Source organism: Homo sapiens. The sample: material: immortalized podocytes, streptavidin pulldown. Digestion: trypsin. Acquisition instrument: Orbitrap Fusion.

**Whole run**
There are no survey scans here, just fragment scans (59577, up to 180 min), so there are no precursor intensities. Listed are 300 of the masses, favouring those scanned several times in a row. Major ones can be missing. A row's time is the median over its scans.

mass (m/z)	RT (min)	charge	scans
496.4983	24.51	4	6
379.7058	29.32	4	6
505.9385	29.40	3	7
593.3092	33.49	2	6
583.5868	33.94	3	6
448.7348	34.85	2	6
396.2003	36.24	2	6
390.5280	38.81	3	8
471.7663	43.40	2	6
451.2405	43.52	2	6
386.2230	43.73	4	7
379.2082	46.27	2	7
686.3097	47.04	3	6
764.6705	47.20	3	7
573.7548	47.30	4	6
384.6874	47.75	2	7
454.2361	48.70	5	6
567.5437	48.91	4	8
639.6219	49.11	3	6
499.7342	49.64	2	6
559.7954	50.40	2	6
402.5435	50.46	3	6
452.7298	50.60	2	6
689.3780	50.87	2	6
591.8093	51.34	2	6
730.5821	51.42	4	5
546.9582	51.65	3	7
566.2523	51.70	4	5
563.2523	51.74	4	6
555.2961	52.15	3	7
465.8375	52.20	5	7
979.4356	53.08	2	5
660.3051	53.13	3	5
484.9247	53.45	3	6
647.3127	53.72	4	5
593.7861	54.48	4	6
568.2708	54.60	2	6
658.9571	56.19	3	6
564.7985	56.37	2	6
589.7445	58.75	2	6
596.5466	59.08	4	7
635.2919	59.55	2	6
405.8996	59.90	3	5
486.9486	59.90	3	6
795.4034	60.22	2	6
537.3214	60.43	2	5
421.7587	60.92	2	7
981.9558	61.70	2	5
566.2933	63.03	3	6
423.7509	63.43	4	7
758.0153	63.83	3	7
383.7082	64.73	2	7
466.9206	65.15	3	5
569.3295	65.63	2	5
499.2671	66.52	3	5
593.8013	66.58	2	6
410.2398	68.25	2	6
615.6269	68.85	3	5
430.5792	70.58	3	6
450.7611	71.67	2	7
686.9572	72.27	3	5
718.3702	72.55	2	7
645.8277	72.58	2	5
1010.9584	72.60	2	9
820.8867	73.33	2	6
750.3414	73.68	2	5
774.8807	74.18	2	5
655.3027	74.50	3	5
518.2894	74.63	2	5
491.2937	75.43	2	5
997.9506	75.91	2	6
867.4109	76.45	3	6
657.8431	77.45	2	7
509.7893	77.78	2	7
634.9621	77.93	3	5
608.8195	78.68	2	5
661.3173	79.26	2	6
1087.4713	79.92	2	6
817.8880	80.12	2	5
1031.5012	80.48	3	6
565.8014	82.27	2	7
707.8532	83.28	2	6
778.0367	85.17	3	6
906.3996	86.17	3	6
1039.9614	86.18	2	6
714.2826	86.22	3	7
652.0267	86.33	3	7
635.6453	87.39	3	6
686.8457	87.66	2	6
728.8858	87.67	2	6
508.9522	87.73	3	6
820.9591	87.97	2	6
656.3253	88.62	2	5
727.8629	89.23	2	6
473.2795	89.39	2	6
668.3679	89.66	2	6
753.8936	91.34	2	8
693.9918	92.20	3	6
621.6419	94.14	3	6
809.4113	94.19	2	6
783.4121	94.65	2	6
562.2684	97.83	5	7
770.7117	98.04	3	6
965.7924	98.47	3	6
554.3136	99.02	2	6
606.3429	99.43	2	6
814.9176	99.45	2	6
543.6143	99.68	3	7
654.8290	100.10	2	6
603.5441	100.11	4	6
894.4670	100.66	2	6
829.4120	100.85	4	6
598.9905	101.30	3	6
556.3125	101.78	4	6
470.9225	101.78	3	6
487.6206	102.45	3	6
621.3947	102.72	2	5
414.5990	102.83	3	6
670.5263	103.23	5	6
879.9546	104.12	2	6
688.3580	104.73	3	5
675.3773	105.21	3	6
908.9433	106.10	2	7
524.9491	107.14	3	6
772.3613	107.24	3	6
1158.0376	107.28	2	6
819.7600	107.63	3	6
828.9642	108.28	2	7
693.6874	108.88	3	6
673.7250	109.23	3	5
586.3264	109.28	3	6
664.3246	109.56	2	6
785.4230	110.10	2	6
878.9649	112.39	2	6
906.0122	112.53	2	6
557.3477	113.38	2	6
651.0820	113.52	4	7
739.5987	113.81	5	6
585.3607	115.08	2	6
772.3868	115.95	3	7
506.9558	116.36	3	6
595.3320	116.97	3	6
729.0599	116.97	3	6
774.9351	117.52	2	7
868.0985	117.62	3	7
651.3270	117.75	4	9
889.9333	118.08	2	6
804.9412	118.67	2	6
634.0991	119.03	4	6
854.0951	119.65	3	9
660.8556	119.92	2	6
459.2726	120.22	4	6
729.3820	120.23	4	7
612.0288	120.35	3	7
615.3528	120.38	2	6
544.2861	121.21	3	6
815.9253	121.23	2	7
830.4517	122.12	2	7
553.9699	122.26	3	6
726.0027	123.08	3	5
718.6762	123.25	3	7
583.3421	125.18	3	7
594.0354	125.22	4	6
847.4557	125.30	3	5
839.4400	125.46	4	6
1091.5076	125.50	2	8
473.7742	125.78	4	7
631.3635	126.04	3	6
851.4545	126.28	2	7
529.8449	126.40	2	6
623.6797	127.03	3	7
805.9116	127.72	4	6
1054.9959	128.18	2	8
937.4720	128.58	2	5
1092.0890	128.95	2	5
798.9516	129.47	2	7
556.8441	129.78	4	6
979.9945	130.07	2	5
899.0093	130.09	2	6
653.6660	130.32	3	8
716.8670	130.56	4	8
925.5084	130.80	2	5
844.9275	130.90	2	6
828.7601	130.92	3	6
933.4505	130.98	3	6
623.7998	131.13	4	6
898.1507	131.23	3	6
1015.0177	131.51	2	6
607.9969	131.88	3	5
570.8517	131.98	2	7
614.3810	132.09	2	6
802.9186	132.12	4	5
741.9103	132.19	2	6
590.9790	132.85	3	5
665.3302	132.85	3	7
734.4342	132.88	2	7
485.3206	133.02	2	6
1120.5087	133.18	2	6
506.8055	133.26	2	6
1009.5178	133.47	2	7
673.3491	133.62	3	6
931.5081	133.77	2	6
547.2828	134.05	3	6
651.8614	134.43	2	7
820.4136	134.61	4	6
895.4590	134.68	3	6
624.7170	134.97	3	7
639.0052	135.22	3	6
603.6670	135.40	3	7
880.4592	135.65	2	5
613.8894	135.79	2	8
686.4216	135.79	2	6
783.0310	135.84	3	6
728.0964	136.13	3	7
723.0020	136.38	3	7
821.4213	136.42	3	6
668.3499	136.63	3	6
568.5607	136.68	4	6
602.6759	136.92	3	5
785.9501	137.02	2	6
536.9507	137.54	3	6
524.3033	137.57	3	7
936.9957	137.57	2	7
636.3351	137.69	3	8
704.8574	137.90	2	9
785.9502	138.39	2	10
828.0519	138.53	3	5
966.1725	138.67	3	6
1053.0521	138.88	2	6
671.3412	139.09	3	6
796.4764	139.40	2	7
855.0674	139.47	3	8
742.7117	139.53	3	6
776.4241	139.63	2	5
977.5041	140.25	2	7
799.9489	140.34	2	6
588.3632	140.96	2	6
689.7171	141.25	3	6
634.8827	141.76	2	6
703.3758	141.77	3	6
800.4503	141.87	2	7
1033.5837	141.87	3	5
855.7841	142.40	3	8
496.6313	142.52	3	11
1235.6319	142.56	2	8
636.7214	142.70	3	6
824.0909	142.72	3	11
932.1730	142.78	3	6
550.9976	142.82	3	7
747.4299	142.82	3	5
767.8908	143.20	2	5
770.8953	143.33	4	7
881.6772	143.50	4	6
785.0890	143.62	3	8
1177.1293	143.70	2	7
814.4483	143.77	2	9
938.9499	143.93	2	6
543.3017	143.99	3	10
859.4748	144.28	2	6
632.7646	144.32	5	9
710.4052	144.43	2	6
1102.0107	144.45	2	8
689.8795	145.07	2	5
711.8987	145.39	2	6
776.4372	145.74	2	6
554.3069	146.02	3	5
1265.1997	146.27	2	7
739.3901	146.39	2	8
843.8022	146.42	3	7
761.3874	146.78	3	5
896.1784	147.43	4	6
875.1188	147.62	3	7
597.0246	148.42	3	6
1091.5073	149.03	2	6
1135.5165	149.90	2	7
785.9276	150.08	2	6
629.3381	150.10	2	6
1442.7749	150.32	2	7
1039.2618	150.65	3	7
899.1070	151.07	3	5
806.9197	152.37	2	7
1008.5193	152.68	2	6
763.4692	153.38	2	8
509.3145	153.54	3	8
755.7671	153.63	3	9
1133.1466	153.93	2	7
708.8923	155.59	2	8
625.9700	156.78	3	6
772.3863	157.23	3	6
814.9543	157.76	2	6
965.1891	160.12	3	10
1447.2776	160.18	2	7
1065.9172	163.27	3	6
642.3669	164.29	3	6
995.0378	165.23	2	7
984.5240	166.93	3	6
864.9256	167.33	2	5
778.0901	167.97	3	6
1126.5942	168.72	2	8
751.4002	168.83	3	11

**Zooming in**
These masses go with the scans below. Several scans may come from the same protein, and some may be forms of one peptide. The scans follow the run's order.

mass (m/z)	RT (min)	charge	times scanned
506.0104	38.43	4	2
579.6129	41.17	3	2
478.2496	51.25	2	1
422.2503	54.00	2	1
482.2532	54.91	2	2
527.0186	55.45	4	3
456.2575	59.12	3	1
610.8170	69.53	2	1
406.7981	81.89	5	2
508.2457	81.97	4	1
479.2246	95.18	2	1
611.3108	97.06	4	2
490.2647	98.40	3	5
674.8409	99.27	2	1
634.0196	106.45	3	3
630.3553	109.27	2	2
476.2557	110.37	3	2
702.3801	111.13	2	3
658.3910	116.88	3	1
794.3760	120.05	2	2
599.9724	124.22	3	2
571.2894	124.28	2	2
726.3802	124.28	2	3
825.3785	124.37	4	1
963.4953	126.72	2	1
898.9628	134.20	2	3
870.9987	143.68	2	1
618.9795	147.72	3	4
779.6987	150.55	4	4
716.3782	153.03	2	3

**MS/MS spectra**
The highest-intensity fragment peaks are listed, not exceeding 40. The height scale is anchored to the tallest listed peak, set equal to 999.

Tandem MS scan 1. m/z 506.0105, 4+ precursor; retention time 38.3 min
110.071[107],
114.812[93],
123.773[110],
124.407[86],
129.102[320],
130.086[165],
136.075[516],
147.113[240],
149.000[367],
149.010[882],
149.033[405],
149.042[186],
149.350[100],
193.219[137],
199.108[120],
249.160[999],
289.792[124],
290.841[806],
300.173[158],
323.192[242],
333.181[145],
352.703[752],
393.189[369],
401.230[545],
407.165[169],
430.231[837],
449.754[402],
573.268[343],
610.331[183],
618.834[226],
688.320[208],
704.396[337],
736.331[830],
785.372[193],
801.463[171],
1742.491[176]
Rank 1: RKGPQHPPPPSGPEEPGEK, 90%
From: Protein diaphanous homolog 3 (DIAPH3, Q9NSV4)
Matched peaks: y1 +K (147.113); y3 +GE (333.181); y4 +P (430.231); y6 +EE (688.320); y7 +P (785.372); y7(2+) (393.189); b6 (704.396); b6(2+) (352.703); b7 +P (801.463); b7(2+) (401.230); b8(2+) +P (449.754); b8(3+) (300.173); b12(2+) (618.834); y1-H2O (129.102); y1-NH3 (130.086); b12-NH3(2+) (610.331); immonium H (110.071)

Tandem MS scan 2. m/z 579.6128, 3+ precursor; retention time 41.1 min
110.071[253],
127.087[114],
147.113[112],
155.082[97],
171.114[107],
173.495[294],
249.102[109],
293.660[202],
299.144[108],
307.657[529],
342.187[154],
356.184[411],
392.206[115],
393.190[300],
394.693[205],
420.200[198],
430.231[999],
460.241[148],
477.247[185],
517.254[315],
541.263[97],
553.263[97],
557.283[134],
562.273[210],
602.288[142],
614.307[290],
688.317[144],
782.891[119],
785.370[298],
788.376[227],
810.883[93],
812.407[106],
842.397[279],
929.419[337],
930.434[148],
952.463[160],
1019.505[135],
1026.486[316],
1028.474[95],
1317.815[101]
Relative to scan 1, this peptide measures about 284.20 Da lighter. The peaks in common include that scan's y1, y4, y6, y7 and y7(2+). Shifted by that mass, divided by the ion's charge: scan 1's b6 to 420.200 (b4 here), b7 to 517.254 (b5 here), b8(2+) to 307.657 (b6(2+) here).
Rank 1: GPQHPPPPSGPEEPGEK, 99%
From: Protein diaphanous homolog 3 (DIAPH3, Q9NSV4)
Matched peaks: y1 +K (147.113); y4 +PGE (430.231); y6 +EE (688.317); y7 +P (785.370); y7(2+) (393.190); y8 +G (842.397); y9 +S (929.419); y10 +P (1026.486); y11(2+) +P (562.273); b2 +GP (155.082); b4 +QH (420.200); b5 +P (517.254); b6 +P (614.307); b6(2+) (307.657); b7(2+) +P (356.184); b10 +PSG (952.463); y5-H2O (541.263); y11-H2O(2+) (553.263); y12-NH3(2+) (602.288); b6-NH3(2+) (299.144); a2 (127.087); a4 (392.206); internal-PQHPP (557.283); immonium H (110.071)

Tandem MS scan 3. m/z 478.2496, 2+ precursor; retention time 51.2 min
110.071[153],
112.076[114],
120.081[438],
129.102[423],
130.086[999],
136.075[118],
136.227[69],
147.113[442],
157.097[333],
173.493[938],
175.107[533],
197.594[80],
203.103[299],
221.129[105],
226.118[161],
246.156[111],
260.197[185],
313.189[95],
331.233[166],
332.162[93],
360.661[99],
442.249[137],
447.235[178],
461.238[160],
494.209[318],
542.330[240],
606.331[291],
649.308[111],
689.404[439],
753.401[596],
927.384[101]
Rank 1: TTFM[Oxidation]QAIK, 99%
From: Protein diaphanous homolog 3 (DIAPH3, Q9NSV4)
Matched peaks: y1 +K (147.113); y2 +I (260.197); y3 +A (331.233); y5 +M[Oxidation]Q (606.331); y6 +F (753.401); b2 +TT (203.103); y1-H2O (129.102); y1-NH3 (130.086); y5-CH4SO (542.330); y6-CH4SO (689.404); b3-H2O (332.162); a2 (175.107); internal-QAI (313.189); internal-FM[Oxidation]QA (494.209); immonium F (120.081)

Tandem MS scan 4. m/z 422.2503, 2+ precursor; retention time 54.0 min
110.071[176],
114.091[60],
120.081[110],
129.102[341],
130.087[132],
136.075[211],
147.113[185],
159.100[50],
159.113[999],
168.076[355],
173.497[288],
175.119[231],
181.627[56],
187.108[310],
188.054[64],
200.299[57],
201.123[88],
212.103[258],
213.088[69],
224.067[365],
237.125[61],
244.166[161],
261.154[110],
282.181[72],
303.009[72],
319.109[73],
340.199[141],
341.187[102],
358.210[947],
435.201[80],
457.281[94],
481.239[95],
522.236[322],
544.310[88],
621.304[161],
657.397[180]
Rank 1: SVLSVPNK, 99%
From: Lysine-specific demethylase PHF2 (PHF2, O75151)
Matched peaks: y1 +K (147.113); y2 +N (261.154); y3 +P (358.210); y4 +V (457.281); y5 +S (544.310); y6 +L (657.397); b2 +SV (187.108); y1-H2O (129.102); y1-NH3 (130.087); y3-H2O (340.199); y3-NH3 (341.187); b3-H2O (282.181); a2 (159.113); internal-LS (201.123); internal-PN (212.103)

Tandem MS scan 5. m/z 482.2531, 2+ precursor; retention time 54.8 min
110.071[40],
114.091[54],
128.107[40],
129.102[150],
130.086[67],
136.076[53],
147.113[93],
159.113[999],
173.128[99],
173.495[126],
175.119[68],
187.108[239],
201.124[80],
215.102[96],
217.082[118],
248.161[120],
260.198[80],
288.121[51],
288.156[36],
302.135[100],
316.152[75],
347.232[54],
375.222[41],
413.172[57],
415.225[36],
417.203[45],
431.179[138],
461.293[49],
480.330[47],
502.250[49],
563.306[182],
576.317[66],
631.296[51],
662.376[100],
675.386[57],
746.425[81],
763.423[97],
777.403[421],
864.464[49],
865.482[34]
Rank 1: SVDVTDVTK, 99%
From: Lysine-specific demethylase PHF2 (PHF2, O75151)
Matched peaks: y1 +K (147.113); y2 +T (248.161); y3 +V (347.232); y5 +TD (563.306); y6 +V (662.376); y7 +D (777.403); b2 +SV (187.108); b3 +D (302.135); b5 +VT (502.250); y1-H2O (129.102); y1-NH3 (130.086); a2 (159.113); internal-VT-CO (173.128); internal-VT (201.124); internal-VD (215.102); internal-TD (217.082); internal-DVT (316.152); internal-DVTD (431.179)

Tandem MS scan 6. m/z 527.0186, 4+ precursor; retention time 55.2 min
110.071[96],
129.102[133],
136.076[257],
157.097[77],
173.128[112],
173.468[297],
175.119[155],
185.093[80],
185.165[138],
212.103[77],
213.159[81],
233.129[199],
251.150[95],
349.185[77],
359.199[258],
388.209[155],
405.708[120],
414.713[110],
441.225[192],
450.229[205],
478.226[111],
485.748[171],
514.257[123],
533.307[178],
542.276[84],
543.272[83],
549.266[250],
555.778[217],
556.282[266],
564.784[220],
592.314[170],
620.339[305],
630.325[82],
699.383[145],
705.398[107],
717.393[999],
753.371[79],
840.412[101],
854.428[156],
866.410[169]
Rank 1: LHHPAQGSAAGTPYPSSASLR, 99%
From: Protein diaphanous homolog 3 (DIAPH3, Q9NSV4)
Matched peaks: y1 +R (175.119); y5 (533.307); y6 +S (620.339); y7 +P (717.393); y7(2+) (359.199); b2 +LH (251.150); b3 +H (388.209); b8(2+) (414.713); b9(2+) +A (450.229); b10(2+) +A (485.748); b11(2+) +G (514.257); b12(2+) +T (564.784); y7-H2O (699.383); y13-H2O(2+) (630.325); b8-H2O(2+) (405.708); b9-H2O(2+) (441.225); b12-H2O(2+) (555.778); internal-PS-CO (157.097); internal-PS (185.093); immonium H (110.071); immonium Y (136.076); b12-H2O(2+) M+1 (556.282)

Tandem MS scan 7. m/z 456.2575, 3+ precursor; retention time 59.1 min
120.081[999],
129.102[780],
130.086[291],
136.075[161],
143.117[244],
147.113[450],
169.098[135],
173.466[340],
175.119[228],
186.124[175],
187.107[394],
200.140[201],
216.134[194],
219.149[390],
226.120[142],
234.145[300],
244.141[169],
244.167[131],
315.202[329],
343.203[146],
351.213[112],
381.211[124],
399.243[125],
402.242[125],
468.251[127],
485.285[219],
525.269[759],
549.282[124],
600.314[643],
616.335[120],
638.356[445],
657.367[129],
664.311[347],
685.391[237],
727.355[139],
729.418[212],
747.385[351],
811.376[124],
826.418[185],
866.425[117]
Rank 1: KKETELLGSFSK, 99%
From: Protein diaphanous homolog 3 (DIAPH3, Q9NSV4)
Matched peaks: y1 +K (147.113); y2 +S (234.145); y3 +F (381.211); y4 +S (468.251); y5 +G (525.269); y6 +L (638.356); b2(2+) +KK (129.102); b5 +ETE (616.335); b6 +L (729.418); y1-NH3 (130.086); y2-H2O (216.134); immonium F (120.081)

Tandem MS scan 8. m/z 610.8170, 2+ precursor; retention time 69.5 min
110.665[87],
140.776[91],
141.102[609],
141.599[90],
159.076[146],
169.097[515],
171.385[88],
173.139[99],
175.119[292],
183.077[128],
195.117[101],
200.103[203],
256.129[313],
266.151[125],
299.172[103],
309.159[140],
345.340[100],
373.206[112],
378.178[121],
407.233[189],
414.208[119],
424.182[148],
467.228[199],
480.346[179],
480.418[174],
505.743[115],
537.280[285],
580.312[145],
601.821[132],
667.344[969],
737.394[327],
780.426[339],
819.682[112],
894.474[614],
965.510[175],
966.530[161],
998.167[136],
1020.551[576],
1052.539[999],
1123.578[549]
Rank 1: PASANISLYER, 99%
From: Lysine-specific demethylase PHF2 (PHF2, O75151)
Matched peaks: y1 +R (175.119); y3 +YE (467.228); y4 +L (580.312); y5 +S (667.344); y6 +I (780.426); y7 +N (894.474); y8 +A (965.510); y9 +S (1052.539); y10 +A (1123.578); b2 +PA (169.097); b3 +S (256.129); b4-H2O (309.159); b5-NH3 (424.182); b8-NH3 (737.394); a2 (141.102); precursor-H2O(2+) (601.821); internal-AS (159.076); internal-ANI (299.172)

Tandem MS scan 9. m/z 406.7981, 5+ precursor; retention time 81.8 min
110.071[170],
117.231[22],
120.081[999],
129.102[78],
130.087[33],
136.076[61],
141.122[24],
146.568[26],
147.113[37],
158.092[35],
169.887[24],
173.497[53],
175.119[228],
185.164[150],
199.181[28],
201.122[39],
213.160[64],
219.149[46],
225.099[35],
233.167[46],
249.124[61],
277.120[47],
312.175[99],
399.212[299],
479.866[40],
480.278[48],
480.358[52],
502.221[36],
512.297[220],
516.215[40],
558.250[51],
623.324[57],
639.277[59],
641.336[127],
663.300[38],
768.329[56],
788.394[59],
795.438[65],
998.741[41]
Rank 1: VFDEHKEEDLFELSHR, 90%
From: Protein diaphanous homolog 3 (DIAPH3, Q9NSV4)
Matched peaks: y1 +R (175.119); y2 +H (312.175); y3 +S (399.212); y4 +L (512.297); y5 +E (641.336); y6 +F (788.394); y1-NH3 (158.092); y5-H2O (623.324); a2 (219.149); internal-LS (201.122); internal-SH (225.099); internal-FE-CO (249.124); internal-FE (277.120); immonium H (110.071); immonium F (120.081)

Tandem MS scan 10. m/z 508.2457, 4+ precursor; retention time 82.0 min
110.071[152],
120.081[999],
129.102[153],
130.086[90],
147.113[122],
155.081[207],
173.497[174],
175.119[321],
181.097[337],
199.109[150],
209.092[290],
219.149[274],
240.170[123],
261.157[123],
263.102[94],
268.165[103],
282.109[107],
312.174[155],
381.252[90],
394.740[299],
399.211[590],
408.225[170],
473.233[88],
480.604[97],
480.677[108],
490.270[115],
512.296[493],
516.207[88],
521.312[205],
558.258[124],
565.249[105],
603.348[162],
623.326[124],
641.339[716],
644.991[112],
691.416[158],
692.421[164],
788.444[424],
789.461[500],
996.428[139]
Same neutral mass as scan 9, at another charge and at about the same time. Shared peaks include scan 9's y1, y2, y3, y4 and y5.
Rank 1: VFDEHKEEDLFELSHR, 90%
From: Protein diaphanous homolog 3 (DIAPH3, Q9NSV4)
Matched peaks: y1 +R (175.119); y2 +H (312.174); y3 +S (399.211); y4 +L (512.296); y5 +E (641.339); b9(2+) (565.249); y5-H2O (623.326); a2 (219.149); internal-FD (263.102); immonium H (110.071); immonium F (120.081)

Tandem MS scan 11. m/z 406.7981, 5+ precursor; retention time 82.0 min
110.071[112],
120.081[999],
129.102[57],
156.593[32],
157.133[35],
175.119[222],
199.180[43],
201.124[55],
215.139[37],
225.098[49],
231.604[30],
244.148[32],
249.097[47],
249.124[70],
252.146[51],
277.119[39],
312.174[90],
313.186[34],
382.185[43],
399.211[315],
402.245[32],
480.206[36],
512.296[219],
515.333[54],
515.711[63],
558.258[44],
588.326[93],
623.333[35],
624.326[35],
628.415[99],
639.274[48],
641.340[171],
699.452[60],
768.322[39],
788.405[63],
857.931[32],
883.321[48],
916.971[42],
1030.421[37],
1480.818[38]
The same precursor as scan 9 and at about the same time. The peaks in common include that scan's y1, y2, y3, y4, y5 and y6.
Rank 1: VFDEHKEEDLFELSHR, 90%
From: Protein diaphanous homolog 3 (DIAPH3, Q9NSV4)
Matched peaks: y1 +R (175.119); y2 +H (312.174); y2(2+) (156.593); y3 +S (399.211); y4 +L (512.296); y5 +E (641.340); y6 +F (788.405); y3-NH3 (382.185); y5-H2O (623.333); internal-LS (201.124); internal-SH (225.098); internal-FE-CO (249.124); internal-FE (277.119); immonium H (110.071); immonium F (120.081)

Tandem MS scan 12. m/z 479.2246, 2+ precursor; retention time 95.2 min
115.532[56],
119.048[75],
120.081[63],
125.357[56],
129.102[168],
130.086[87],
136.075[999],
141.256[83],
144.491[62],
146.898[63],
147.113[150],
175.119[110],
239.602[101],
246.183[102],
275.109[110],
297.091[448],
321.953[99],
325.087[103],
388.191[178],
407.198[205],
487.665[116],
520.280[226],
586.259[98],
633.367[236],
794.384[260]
Rank 1: YC[Carboxymethyl]LIC[Carboxymethyl]VK, 99%
From: Lysine-specific demethylase PHF2 (PHF2, O75151)
Matched peaks: y1 +K (147.113); y2 +V (246.183); y3 +C[Carboxymethyl] (407.198); y4 +I (520.280); y5 +L (633.367); y6 +C[Carboxymethyl] (794.384); b2 +YC[Carboxymethyl] (325.087); y1-H2O (129.102); y1-NH3 (130.086); a2 (297.091); internal-C[Carboxymethyl]L (275.109); internal-C[Carboxymethyl]LI (388.191); immonium Y (136.075)

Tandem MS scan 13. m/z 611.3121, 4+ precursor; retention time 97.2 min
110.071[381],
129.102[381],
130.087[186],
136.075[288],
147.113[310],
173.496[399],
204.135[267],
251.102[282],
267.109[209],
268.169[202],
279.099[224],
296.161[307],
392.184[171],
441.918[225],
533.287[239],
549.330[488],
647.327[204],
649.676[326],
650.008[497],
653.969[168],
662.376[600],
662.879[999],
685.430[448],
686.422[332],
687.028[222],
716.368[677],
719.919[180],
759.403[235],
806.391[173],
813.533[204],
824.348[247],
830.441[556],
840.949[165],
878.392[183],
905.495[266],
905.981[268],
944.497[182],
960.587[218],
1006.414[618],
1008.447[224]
Rank 1: [Gln->pyro-Glu]-QALAEHEDELPEHFKPSQLIK, 99%
From: Lysine-specific demethylase PHF2 (PHF2, O75151)
Matched peaks: y1 +K (147.113); y6 (685.430); y7 +K (813.533); y8 +F (960.587); y9(2+) +H (549.330); y11(2+) +PE (662.376); y11(3+) (441.918); y14(2+) +DEL (840.949); y16(3+) +HE (649.676); y18(3+) +AE (716.368); b3 +[Gln->pyro-Glu]-QAL (296.161); b9 (1006.414); y1-H2O (129.102); y1-NH3 (130.087); a3 (268.169); internal-EH (267.109); immonium H (110.071); y16(3+) M+1 (650.008)

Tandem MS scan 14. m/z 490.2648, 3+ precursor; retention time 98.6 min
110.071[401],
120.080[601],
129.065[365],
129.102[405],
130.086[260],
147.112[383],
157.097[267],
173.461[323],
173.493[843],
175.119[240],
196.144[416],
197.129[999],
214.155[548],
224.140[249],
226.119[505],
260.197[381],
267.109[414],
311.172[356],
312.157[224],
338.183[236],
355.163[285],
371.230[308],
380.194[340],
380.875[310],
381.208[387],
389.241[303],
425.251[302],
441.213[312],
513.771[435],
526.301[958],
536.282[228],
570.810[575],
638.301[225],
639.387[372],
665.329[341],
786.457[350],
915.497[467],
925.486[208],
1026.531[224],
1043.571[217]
Rank 1: QISPQEFIHELK, 99%
From: Protein diaphanous homolog 3 (DIAPH3, Q9NSV4)
Matched peaks: y1 +K (147.112); y2 +L (260.197); y3 +E (389.241); y4 +H (526.301); y5 +I (639.387); y6 +F (786.457); y7 +E (915.497); y8 +Q (1043.571); y9(2+) +P (570.810); y9(3+) (380.875); y1-H2O (129.102); y1-NH3 (130.086); y3-H2O (371.230); y8-NH3 (1026.531); y8-NH3(2+) (513.771); b2-H2O (224.140); b3-H2O (311.172); b3-NH3 (312.157); b5-H2O (536.282); b6-H2O (665.329); b8-H2O (925.486); a2 (214.155); internal-PQ (226.119); internal-HE (267.109); internal-PQE (355.163); internal-IHE (380.194); immonium H (110.071); immonium F (120.080); y9(3+) M+1 (381.208)

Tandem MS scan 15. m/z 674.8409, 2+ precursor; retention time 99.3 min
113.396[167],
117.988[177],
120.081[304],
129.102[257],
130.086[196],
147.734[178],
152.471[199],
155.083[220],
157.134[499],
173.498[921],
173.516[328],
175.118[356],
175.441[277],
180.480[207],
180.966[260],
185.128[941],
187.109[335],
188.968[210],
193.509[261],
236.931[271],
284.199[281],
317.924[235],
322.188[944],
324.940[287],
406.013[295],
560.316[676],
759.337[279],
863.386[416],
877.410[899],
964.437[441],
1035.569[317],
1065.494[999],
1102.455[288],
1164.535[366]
Rank 1: ALVTSPDDLDFR, 99%
From: Protein diaphanous homolog 3 (DIAPH3, Q9NSV4)
Matched peaks: y1 +R (175.118); y2 +F (322.188); y7 (877.410); y8 +S (964.437); y9 +T (1065.494); y10 +V (1164.535); b2 +AL (185.128); b3 +V (284.199); a2 (157.134); immonium F (120.081)

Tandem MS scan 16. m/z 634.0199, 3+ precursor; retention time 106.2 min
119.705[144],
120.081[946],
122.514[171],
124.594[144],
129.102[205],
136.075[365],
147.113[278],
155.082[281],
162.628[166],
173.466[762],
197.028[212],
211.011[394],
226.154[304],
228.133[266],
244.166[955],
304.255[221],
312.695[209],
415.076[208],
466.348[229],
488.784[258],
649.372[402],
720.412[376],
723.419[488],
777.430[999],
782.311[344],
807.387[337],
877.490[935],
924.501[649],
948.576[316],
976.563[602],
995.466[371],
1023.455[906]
Rank 1: ALRPPTSPGVFGALQNFK, 90%
From: Lysine-specific demethylase PHF2 (PHF2, O75151)
Matched peaks: y1 +K (147.113); y5 (649.372); y6 +A (720.412); y7 +G (777.430); y8 +F (924.501); b7 (723.419); b9 +PG (877.490); b10 +V (976.563); b10(2+) (488.784); y1-H2O (129.102); internal-PG (155.082); immonium F (120.081)

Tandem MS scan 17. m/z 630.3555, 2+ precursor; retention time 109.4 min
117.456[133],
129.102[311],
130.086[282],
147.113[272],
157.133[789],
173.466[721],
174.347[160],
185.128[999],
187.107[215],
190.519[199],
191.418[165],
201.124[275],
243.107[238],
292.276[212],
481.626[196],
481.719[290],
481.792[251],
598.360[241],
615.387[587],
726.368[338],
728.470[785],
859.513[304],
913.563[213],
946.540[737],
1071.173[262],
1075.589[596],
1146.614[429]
Rank 1: LAESMIQNLIK, 99%
From: Protein diaphanous homolog 3 (DIAPH3, Q9NSV4)
Matched peaks: y1 +K (147.113); y5 (615.387); y6 +I (728.470); y7 +M (859.513); y8 +S (946.540); y9 +E (1075.589); y10 +A (1146.614); b2 +LA (185.128); y1-H2O (129.102); y1-NH3 (130.086); y5-NH3 (598.360); a2 (157.133)

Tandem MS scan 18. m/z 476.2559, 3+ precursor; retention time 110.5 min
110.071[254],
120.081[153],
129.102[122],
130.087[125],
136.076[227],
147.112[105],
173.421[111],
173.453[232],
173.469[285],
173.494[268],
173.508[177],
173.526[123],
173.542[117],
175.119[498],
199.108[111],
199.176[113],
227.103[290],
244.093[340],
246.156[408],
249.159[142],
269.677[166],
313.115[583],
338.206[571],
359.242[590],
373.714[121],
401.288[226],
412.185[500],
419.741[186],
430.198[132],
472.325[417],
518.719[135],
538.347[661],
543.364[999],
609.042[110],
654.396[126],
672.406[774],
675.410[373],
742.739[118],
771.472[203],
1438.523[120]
Rank 1: NESVPEVEALLAR, 99%
From: Protein diaphanous homolog 3 (DIAPH3, Q9NSV4)
Matched peaks: y1 +R (175.119); y2 +A (246.156); y3 +L (359.242); y4 +L (472.325); y5 +A (543.364); y6 +E (672.406); y7 +V (771.472); b2 +NE (244.093); b4 +SV (430.198); y6-H2O (654.396); b3-H2O (313.115); b4-H2O (412.185); internal-PE-CO (199.108); internal-PE (227.103)

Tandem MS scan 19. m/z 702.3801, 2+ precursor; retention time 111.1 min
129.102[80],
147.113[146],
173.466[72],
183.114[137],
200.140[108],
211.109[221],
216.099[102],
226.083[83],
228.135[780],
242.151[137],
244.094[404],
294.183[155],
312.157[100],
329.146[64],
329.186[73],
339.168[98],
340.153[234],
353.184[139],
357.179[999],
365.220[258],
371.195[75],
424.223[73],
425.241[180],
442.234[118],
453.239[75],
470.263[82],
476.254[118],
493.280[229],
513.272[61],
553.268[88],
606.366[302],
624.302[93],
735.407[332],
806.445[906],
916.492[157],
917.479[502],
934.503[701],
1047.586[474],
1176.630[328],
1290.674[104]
Rank 1: INELQAELQAFK, 99%
From: Protein diaphanous homolog 3 (DIAPH3, Q9NSV4)
Matched peaks: y1 +K (147.113); y2 +F (294.183); y3 +A (365.220); y4 +Q (493.280); y5 +L (606.366); y6 +E (735.407); y7 +A (806.445); y8 +Q (934.503); y9 +L (1047.586); y10 +E (1176.630); y11 +N (1290.674); b2 +IN (228.135); b3 +E (357.179); b4 +L (470.263); y1-H2O (129.102); y4-NH3 (476.254); y8-H2O (916.492); y8-NH3 (917.479); b2-NH3 (211.109); b3-H2O (339.168); b3-NH3 (340.153); b4-NH3 (453.239); a2 (200.140); a3 (329.186); internal-NE-CO (216.099); internal-NE-H2O (226.083); internal-LQ (242.151); internal-NE (244.094); internal-QAE (329.146); internal-ELQ-H2O (353.184); internal-ELQ (371.195); internal-ELQA (442.234)

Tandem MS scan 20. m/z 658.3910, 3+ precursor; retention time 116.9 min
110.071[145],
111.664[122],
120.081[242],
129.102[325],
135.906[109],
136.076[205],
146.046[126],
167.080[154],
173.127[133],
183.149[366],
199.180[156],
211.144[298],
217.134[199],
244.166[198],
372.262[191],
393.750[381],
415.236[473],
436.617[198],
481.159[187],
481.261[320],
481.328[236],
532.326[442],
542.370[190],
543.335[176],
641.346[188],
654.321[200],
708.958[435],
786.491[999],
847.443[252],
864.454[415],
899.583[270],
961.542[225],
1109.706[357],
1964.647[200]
Rank 1: LGGQNSPPLPILPFGLKPK, 90%
From: Protein diaphanous homolog 3 (DIAPH3, Q9NSV4)
Matched peaks: y2 +PK (244.166); y3 +K (372.262); y5 +GL (542.370); y7 +PF (786.491); y7(2+) (393.750); y8 +L (899.583); y10 +PI (1109.706); y13(2+) +PPL (708.958); b7 (654.321); b9 +PL (864.454); y1-H2O (129.102); b9-NH3 (847.443); internal-PL-CO (183.149); internal-PL (211.144); internal-LPFG (415.236); internal-PFGLK (543.335); immonium F (120.081)

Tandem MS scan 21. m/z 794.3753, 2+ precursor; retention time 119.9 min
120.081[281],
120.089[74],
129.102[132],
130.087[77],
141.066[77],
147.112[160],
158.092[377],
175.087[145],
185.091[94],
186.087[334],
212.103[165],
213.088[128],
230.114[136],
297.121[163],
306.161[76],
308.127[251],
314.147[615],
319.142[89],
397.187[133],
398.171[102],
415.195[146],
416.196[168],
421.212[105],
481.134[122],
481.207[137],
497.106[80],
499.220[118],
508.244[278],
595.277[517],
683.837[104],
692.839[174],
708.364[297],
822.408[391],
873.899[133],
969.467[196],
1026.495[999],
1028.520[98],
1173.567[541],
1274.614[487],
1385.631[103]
Rank 1: NAQTFGFNLSSLC[Carboxymethyl]K, 99%
From: Protein diaphanous homolog 3 (DIAPH3, Q9NSV4)
Matched peaks: y1 +K (147.112); y2 +C[Carboxymethyl] (308.127); y3 +L (421.212); y4 +S (508.244); y5 +S (595.277); y6 +L (708.364); y7 +N (822.408); y8 +F (969.467); y9 +G (1026.495); y10 +F (1173.567); y11 +T (1274.614); b2 +NA (186.087); b3 +Q (314.147); b4 +T (415.195); y1-H2O (129.102); y1-NH3 (130.087); y12-NH3 (1385.631); y12-H2O(2+) (692.839); b3-NH3 (297.121); b4-H2O (397.187); b4-NH3 (398.171); a2 (158.092); internal-QT-H2O (212.103); internal-QT (230.114); internal-GFN (319.142); immonium F (120.081)

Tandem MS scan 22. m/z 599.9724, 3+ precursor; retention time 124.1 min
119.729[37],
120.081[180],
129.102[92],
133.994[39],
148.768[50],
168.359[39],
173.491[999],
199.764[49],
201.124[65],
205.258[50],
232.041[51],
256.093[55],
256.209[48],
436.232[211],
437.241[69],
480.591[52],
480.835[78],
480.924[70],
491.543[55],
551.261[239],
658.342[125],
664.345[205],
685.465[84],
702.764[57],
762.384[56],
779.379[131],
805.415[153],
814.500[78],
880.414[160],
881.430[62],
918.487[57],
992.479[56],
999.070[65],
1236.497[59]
Rank 1: KVSVEDFLTDLN[Deamidated]NFR, 98%
From: Protein diaphanous homolog 3 (DIAPH3, Q9NSV4)
Matched peaks: y3 +NFR (436.232); y4 +N[Deamidated] (551.261); y5 +L (664.345); y6 +D (779.379); y7 +T (880.414); b6 (658.342); b7 +F (805.415); b8 +L (918.487); immonium F (120.081)

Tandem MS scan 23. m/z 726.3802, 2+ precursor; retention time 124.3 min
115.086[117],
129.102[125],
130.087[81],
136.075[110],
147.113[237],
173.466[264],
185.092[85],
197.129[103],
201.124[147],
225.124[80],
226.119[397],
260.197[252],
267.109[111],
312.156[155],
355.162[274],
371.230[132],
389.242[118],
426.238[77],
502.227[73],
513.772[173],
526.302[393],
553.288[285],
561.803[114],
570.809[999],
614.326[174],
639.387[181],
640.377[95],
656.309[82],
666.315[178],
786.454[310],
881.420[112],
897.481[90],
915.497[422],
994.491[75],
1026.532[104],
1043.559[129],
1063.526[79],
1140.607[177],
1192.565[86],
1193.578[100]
Against scan 14, this peptide measures about 17.03 Da lighter. The peaks in common include scan 14's y2, y3, y4, y5, y6, y7, y8 and y9(2+).
Rank 1: [Gln->pyro-Glu]-QISPQEFIHELK, 99%
From: Protein diaphanous homolog 3 (DIAPH3, Q9NSV4)
Matched peaks: y1 +K (147.113); y2 +L (260.197); y3 +E (389.242); y4 +H (526.302); y5 +I (639.387); y6 +F (786.454); y7 +E (915.497); y8 +Q (1043.559); y9 +P (1140.607); y9(2+) (570.809); y10(2+) +S (614.326); b2 +[Gln->pyro-Glu]-QI (225.124); b3 +S (312.156); b6 +PQE (666.315); b9 +FIH (1063.526); b10 +E (1192.565); y1-H2O (129.102); y1-NH3 (130.087); y3-H2O (371.230); y7-H2O (897.481); y8-NH3 (1026.532); y8-NH3(2+) (513.772); y9-H2O(2+) (561.803); a2 (197.129); internal-SP (185.092); internal-IS (201.124); internal-PQ (226.119); internal-HE (267.109); internal-PQE (355.162); internal-ISPQ (426.238)

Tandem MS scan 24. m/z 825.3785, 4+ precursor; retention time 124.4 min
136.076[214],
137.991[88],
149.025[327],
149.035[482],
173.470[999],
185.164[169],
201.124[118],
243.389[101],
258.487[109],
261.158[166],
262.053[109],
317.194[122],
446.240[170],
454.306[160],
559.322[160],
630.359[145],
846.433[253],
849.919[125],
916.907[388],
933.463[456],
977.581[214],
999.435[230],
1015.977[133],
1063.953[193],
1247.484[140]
Rank 1: AKVDEFPLC[Carboxymethyl]GHM[Oxidation]VSDEYEQLSSEALEAAR, 90%
From: Large ribosomal subunit protein uL16 (RPL10, P27635)
Matched peaks: y3 +AAR (317.194); y4 +E (446.240); y5 +L (559.322); y6 +A (630.359); y8 +SE (846.433); y9 +S (933.463); b16(2+) (916.907); immonium Y (136.076)

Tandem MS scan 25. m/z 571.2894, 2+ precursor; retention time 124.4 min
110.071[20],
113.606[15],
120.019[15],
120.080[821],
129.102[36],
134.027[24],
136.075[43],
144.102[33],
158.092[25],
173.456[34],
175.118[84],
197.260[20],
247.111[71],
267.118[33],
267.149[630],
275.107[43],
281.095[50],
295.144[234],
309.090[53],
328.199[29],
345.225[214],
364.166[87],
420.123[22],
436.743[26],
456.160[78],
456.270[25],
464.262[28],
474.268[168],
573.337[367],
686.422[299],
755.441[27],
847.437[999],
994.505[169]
Rank 1: FFC[Carboxymethyl]IVEGLR, 99%
From: Protein diaphanous homolog 3 (DIAPH3, Q9NSV4)
Matched peaks: y1 +R (175.118); y3 +GL (345.225); y4 +E (474.268); y5 +V (573.337); y6 +I (686.422); y7 +C[Carboxymethyl] (847.437); y8 +F (994.505); b2 +FF (295.144); b3 +C[Carboxymethyl] (456.160); y1-NH3 (158.092); y3-NH3 (328.199); a2 (267.149); internal-C[Carboxymethyl]I-CO (247.111); internal-C[Carboxymethyl]I (275.107); internal-FC[Carboxymethyl]-CO (281.095); internal-FC[Carboxymethyl] (309.090); immonium F (120.080)

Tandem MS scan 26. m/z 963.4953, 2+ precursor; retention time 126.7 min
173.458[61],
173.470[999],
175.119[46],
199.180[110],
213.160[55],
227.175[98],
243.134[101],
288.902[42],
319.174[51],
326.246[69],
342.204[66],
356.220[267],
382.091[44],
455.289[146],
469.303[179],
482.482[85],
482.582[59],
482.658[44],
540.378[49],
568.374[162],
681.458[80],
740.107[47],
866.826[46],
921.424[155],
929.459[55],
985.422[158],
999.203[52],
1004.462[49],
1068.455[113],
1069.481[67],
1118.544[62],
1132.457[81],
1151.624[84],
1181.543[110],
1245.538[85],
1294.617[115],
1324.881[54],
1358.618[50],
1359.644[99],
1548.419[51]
Rank 1: LLELVLLM[Oxidation]GNYM[Oxidation]NAGSR, 99%
From: Protein diaphanous homolog 3 (DIAPH3, Q9NSV4)
Matched peaks: y1 +R (175.119); y3 +GS (319.174); y9 (985.422); y10 +M[Oxidation] (1132.457); y11 +L (1245.538); y12 +L (1358.618); b2 +LL (227.175); b3 +E (356.220); b4 +L (469.303); b5 +V (568.374); b6 +L (681.458); y9-CH4SO (921.424); y10-CH4SO (1068.455); y11-CH4SO (1181.543); a2 (199.180); a5 (540.378); internal-LVL (326.246); internal-ELV (342.204); internal-LELV (455.289)

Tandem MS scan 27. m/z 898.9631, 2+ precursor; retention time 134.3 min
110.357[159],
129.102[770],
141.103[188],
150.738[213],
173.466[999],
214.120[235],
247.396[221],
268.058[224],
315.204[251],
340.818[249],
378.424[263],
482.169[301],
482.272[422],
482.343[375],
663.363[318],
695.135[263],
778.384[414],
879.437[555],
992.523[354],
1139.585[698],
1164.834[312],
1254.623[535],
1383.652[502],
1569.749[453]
Compared with scan 22, the neutral mass is about 0.98 Da lighter. Moved by the same mass: that scan's y5 to 663.363, y6 to 778.384, y7 to 879.437.
Rank 1: KVSVEDFLTDLNNFR, 99%
From: Protein diaphanous homolog 3 (DIAPH3, Q9NSV4)
Matched peaks: y5 (663.363); y6 +D (778.384); y7 +T (879.437); y8 +L (992.523); y9 +F (1139.585); y10 +D (1254.623); y11 +E (1383.652); y13 +SV (1569.749); b3 +KVS (315.204)

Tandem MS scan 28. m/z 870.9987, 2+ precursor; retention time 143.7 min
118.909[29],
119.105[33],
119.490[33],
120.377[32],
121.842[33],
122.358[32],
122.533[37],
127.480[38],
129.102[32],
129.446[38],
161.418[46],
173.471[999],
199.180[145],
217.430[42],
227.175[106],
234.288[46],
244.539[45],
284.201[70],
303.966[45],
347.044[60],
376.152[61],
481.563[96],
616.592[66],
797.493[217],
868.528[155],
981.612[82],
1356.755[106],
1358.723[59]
Rank 1: ILGTPDYLAPELLLGR, 90%
From: Serine/threonine-protein kinase greatwall (MASTL, Q96GX5)
Matched peaks: y7 (797.493); y8 +A (868.528); y9 +L (981.612); y12 +PDY (1356.755); b2 +IL (227.175); b3 +G (284.201); a2 (199.180); internal-PDY (376.152)

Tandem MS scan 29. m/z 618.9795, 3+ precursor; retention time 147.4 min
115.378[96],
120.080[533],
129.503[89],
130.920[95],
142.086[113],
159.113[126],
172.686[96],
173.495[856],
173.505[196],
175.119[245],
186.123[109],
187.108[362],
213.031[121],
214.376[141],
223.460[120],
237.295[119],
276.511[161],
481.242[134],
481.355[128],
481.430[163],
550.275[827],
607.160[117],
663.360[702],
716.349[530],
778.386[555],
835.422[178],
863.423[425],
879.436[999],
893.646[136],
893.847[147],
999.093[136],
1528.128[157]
Relative to scan 27, the neutral mass is about 58.01 Da heavier. Recurring here: scan 27's y5, y6 and y7.
Rank 1: K[Carboxymethyl]VSVEDFLTDLNNFR, 75%
From: Protein diaphanous homolog 3 (DIAPH3, Q9NSV4), if the peptide is right
Matched peaks: y1 +R (175.119); y4 +NNF (550.275); y5 +L (663.360); y6 +D (778.386); y7 +T (879.436); b3(2+) +K[Carboxymethyl]VS (187.108); b6 +VED (716.349); b7 +F (863.423); a1 (159.113); a7 (835.422); immonium F (120.080)

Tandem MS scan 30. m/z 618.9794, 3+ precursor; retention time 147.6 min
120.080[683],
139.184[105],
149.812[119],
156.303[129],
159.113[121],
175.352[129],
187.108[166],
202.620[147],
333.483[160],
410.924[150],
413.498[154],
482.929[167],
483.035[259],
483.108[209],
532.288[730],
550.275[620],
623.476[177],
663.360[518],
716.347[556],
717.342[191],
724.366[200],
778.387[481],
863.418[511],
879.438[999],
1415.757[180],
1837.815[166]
Relative to scan 27, this peptide measures about 58.00 Da heavier. The peaks in common include scan 27's y5, y6 and y7.
Rank 1: K[Carboxymethyl]VSVEDFLTDLNNFR, 75%
From: Protein diaphanous homolog 3 (DIAPH3, Q9NSV4), if the peptide is right
Matched peaks: y4 (550.275); y5 +L (663.360); y6 +D (778.387); y7 +T (879.438); b3(2+) +K[Carboxymethyl]VS (187.108); b6 +VED (716.347); b7 +F (863.418); a1 (159.113); immonium F (120.080)

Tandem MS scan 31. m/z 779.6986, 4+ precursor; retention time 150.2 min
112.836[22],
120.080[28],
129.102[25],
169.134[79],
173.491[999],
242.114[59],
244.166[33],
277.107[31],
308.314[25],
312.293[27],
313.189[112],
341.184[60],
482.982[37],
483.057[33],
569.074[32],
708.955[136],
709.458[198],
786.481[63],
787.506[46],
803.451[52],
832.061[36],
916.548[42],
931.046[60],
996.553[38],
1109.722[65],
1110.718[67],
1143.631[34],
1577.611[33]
Compared with scan 20, this peptide measures about 1142.61 Da heavier. Shared peaks include that scan's y2, y7, y10 and y13(2+).
Rank 1: SGPVPPPPPLGFLGGQNSPPLPILPFGLKPK, 90%
From: Protein diaphanous homolog 3 (DIAPH3, Q9NSV4)
Matched peaks: y2 +PK (244.166); y7 (786.481); y10 +PIL (1109.722); y13(2+) +PPL (708.955); b3 +SGP (242.114); b4 +V (341.184); b11 (996.553); b12 +F (1143.631); y1-H2O (129.102); a4 (313.189); immonium F (120.080); y13(2+) M+1 (709.458); y10 M+1 (1110.718)

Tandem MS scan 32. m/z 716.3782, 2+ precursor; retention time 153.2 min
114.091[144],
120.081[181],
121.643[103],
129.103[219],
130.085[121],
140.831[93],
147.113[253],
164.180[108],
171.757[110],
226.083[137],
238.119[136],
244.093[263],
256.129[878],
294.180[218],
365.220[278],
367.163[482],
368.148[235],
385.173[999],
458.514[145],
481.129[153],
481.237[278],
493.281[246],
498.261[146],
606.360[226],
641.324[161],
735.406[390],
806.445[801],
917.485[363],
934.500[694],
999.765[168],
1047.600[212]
Relative to scan 19, this peptide measures about 28.00 Da heavier. Recurring here: scan 19's y2, y3, y4, y5, y6, y7, y8 and y9. Shifted by that mass: scan 19's b2 to 256.129, b3 to 385.173, b4 to 498.261.
Rank 1: [Formyl]-INELQAELQAFK, 85%
From: Protein diaphanous homolog 3 (DIAPH3, Q9NSV4)
Matched peaks: y1 +K (147.113); y2 +F (294.180); y3 +A (365.220); y4 +Q (493.281); y5 +L (606.360); y6 +E (735.406); y7 +A (806.445); y8 +Q (934.500); y9 +L (1047.600); b2 +[Formyl]-IN (256.129); b3 +E (385.173); b4 +L (498.261); y1-H2O (129.103); y1-NH3 (130.085); y8-NH3 (917.485); b2-H2O (238.119); b3-H2O (367.163); b3-NH3 (368.148); b4-NH3 (481.237); a1 (114.091); internal-NE-H2O (226.083); internal-NE (244.093); immonium F (120.081)

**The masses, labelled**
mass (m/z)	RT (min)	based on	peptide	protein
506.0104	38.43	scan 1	RKGPQHPPPPSGPEEPGEK	DIAPH3
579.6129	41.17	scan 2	GPQHPPPPSGPEEPGEK	DIAPH3
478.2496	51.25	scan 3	TTFM[Oxidation]QAIK	DIAPH3
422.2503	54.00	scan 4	SVLSVPNK	PHF2
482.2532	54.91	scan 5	SVDVTDVTK	PHF2
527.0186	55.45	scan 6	LHHPAQGSAAGTPYPSSASLR	DIAPH3
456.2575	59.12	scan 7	KKETELLGSFSK	DIAPH3
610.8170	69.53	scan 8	PASANISLYER	PHF2
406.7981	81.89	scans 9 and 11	VFDEHKEEDLFELSHR	DIAPH3
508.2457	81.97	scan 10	VFDEHKEEDLFELSHR	DIAPH3
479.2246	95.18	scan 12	YC[Carboxymethyl]LIC[Carboxymethyl]VK	PHF2
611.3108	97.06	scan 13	[Gln->pyro-Glu]-QALAEHEDELPEHFKPSQLIK	PHF2
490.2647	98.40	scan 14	QISPQEFIHELK	DIAPH3
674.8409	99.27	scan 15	ALVTSPDDLDFR	DIAPH3
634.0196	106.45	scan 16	ALRPPTSPGVFGALQNFK	PHF2
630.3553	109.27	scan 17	LAESMIQNLIK	DIAPH3
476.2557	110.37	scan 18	NESVPEVEALLAR	DIAPH3
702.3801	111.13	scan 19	INELQAELQAFK	DIAPH3
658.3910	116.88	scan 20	LGGQNSPPLPILPFGLKPK	DIAPH3
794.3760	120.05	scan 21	NAQTFGFNLSSLC[Carboxymethyl]K	DIAPH3
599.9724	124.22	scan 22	KVSVEDFLTDLN[Deamidated]NFR	DIAPH3
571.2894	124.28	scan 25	FFC[Carboxymethyl]IVEGLR	DIAPH3
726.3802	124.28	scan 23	[Gln->pyro-Glu]-QISPQEFIHELK	DIAPH3
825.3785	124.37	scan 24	AKVDEFPLC[Carboxymethyl]GHM[Oxidation]VSDEYEQLSSEALEAAR	RPL10
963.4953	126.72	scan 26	LLELVLLM[Oxidation]GNYM[Oxidation]NAGSR	DIAPH3
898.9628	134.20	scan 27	KVSVEDFLTDLNNFR	DIAPH3
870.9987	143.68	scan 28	ILGTPDYLAPELLLGR	MASTL
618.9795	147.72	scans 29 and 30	K[Carboxymethyl]VSVEDFLTDLNNFR (uncertain)	DIAPH3, if the peptide is right
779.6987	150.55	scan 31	SGPVPPPPPLGFLGGQNSPPLPILPFGLKPK	DIAPH3
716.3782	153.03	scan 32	[Formyl]-INELQAELQAFK	DIAPH3

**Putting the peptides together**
- Scans 1, 2, 3, 6, 7, 9, 10, 11, 14, 15, 17, 18, 19, 20, 21, 22, 23, 25, 26, 27, 31 and 32: 17 peptides of Protein diaphanous homolog 3 (DIAPH3, Q9NSV4). These scans cover residues 8-28, 38-56, 173-184, 323-331, 347-358, 391-406, 537-548, 607-637, 749-759, 839-869, 991-1013 and 1165-1189 of its 1193 residues. Scans 29 and 30 may belong here too.
- Scans 4, 5, 8, 12, 13 and 16: 6 peptides of Lysine-specific demethylase PHF2 (PHF2, O75151). These scans cover residues 158-166, 236-242, 273-283, 413-433, 570-577 and 649-666 of its 1096 residues.